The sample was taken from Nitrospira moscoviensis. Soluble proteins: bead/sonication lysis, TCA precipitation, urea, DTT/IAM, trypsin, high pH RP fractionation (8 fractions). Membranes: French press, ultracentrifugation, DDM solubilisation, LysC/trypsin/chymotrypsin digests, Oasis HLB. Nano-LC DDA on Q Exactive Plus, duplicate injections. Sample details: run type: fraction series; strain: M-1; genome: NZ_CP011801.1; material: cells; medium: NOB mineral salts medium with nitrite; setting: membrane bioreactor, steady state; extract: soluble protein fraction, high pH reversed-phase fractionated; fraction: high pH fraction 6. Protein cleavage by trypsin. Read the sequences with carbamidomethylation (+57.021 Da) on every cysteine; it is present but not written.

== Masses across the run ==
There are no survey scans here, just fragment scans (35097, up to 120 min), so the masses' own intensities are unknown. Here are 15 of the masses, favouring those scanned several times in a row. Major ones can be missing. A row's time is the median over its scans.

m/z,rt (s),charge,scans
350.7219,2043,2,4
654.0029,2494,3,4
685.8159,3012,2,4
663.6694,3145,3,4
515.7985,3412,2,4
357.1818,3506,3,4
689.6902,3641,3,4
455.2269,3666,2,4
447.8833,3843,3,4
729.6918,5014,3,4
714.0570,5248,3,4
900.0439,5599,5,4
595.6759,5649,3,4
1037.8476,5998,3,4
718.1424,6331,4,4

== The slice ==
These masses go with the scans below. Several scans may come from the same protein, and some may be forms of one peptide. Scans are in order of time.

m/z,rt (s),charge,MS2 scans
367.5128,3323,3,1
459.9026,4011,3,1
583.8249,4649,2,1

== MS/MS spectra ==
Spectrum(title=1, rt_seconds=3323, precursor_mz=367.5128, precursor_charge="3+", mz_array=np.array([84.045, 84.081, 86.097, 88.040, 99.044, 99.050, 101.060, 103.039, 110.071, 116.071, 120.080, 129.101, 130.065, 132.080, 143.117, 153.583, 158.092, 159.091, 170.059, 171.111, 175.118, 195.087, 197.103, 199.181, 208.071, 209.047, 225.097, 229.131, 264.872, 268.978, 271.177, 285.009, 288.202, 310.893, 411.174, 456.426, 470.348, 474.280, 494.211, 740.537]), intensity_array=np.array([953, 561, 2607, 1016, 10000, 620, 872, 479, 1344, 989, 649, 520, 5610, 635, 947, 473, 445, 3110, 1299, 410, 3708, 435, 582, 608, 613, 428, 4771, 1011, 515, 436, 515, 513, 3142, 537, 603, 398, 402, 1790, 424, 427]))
Assignment: SHWTDWIR [high, 99%]
Fragment ions: 175.118 is y1; 288.202 is y2; 474.280 is y3; 225.097 is b2; 411.174 is b3; 158.092 is y1-NH3; 271.177 is y2-NH3; 229.131 is y3-NH3++; 494.211 is b4-H2O; 197.103 is a2; 86.097 is immonium L/I; 88.040 is immonium D; 110.071 is immonium H; 159.091 is immonium W

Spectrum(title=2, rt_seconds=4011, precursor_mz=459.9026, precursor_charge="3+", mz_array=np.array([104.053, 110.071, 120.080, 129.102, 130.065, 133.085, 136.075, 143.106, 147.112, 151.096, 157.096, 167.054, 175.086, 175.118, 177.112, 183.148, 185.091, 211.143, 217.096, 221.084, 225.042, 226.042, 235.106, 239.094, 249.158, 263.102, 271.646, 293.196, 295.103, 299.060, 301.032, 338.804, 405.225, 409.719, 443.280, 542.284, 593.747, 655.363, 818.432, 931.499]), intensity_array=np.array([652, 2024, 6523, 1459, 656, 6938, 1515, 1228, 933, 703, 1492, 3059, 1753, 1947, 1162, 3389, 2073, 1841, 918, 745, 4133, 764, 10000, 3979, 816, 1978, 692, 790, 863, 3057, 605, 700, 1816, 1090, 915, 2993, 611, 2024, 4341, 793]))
Assignment: DFSPIYIHMVR [high, 99%]
Fragment ions: 175.118 is y1; 405.225 is y3; 542.284 is y4; 271.646 is y4++; 655.363 is y5; 818.432 is y6; 409.719 is y6++; 263.102 is b2; 235.106 is a2; 157.096 is SP-CO internal; 183.148 is PI-CO internal; 185.091 is SP internal; 211.143 is PI internal; 104.053 is immonium M; 110.071 is immonium H; 120.080 is immonium F; 136.075 is immonium Y

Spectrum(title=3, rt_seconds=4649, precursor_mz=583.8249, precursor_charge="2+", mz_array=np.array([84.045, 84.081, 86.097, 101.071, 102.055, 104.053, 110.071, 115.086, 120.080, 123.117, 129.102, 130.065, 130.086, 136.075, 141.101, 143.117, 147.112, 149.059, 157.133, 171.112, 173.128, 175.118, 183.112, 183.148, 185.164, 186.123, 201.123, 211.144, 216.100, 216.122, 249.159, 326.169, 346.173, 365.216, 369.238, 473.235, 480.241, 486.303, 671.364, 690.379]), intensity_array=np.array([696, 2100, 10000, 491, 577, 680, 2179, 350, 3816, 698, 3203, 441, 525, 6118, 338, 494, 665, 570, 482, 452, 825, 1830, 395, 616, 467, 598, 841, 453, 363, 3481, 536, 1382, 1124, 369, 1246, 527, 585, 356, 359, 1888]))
Assignment: LSYLPLDFAK [high, 99%]
Fragment ions: 147.112 is y1; 365.216 is y3; 480.241 is y4; 690.379 is y6; 201.123 is b2; 129.102 is y1-H2O; 130.086 is y1-NH3; 183.112 is b2-H2O; 346.173 is b3-H2O; 173.128 is a2; 183.148 is LP-CO internal; 211.144 is LP internal; 326.169 is PLD internal; 473.235 is PLDF internal; 84.081 is immonium K-NH3; 86.097 is immonium L/I; 120.080 is immonium F; 136.075 is immonium Y

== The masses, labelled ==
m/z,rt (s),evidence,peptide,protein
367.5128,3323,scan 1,SHWTDWIR,"O-methyltransferase, family 2:Generic methyltransferase (A0A0K2G9Y2)"
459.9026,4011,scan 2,DFSPIYIHMVR,gspF
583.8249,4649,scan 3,LSYLPLDFAK,"O-methyltransferase, family 2:Generic methyltransferase (A0A0K2G9Y2)"

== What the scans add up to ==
- Scans 1 and 3: 2 peptides of O-methyltransferase, family 2:Generic methyltransferase (NITMOv2_1322, A0A0K2G9Y2). These scans cover residues 104-111 and 211-220 of its 355 residues.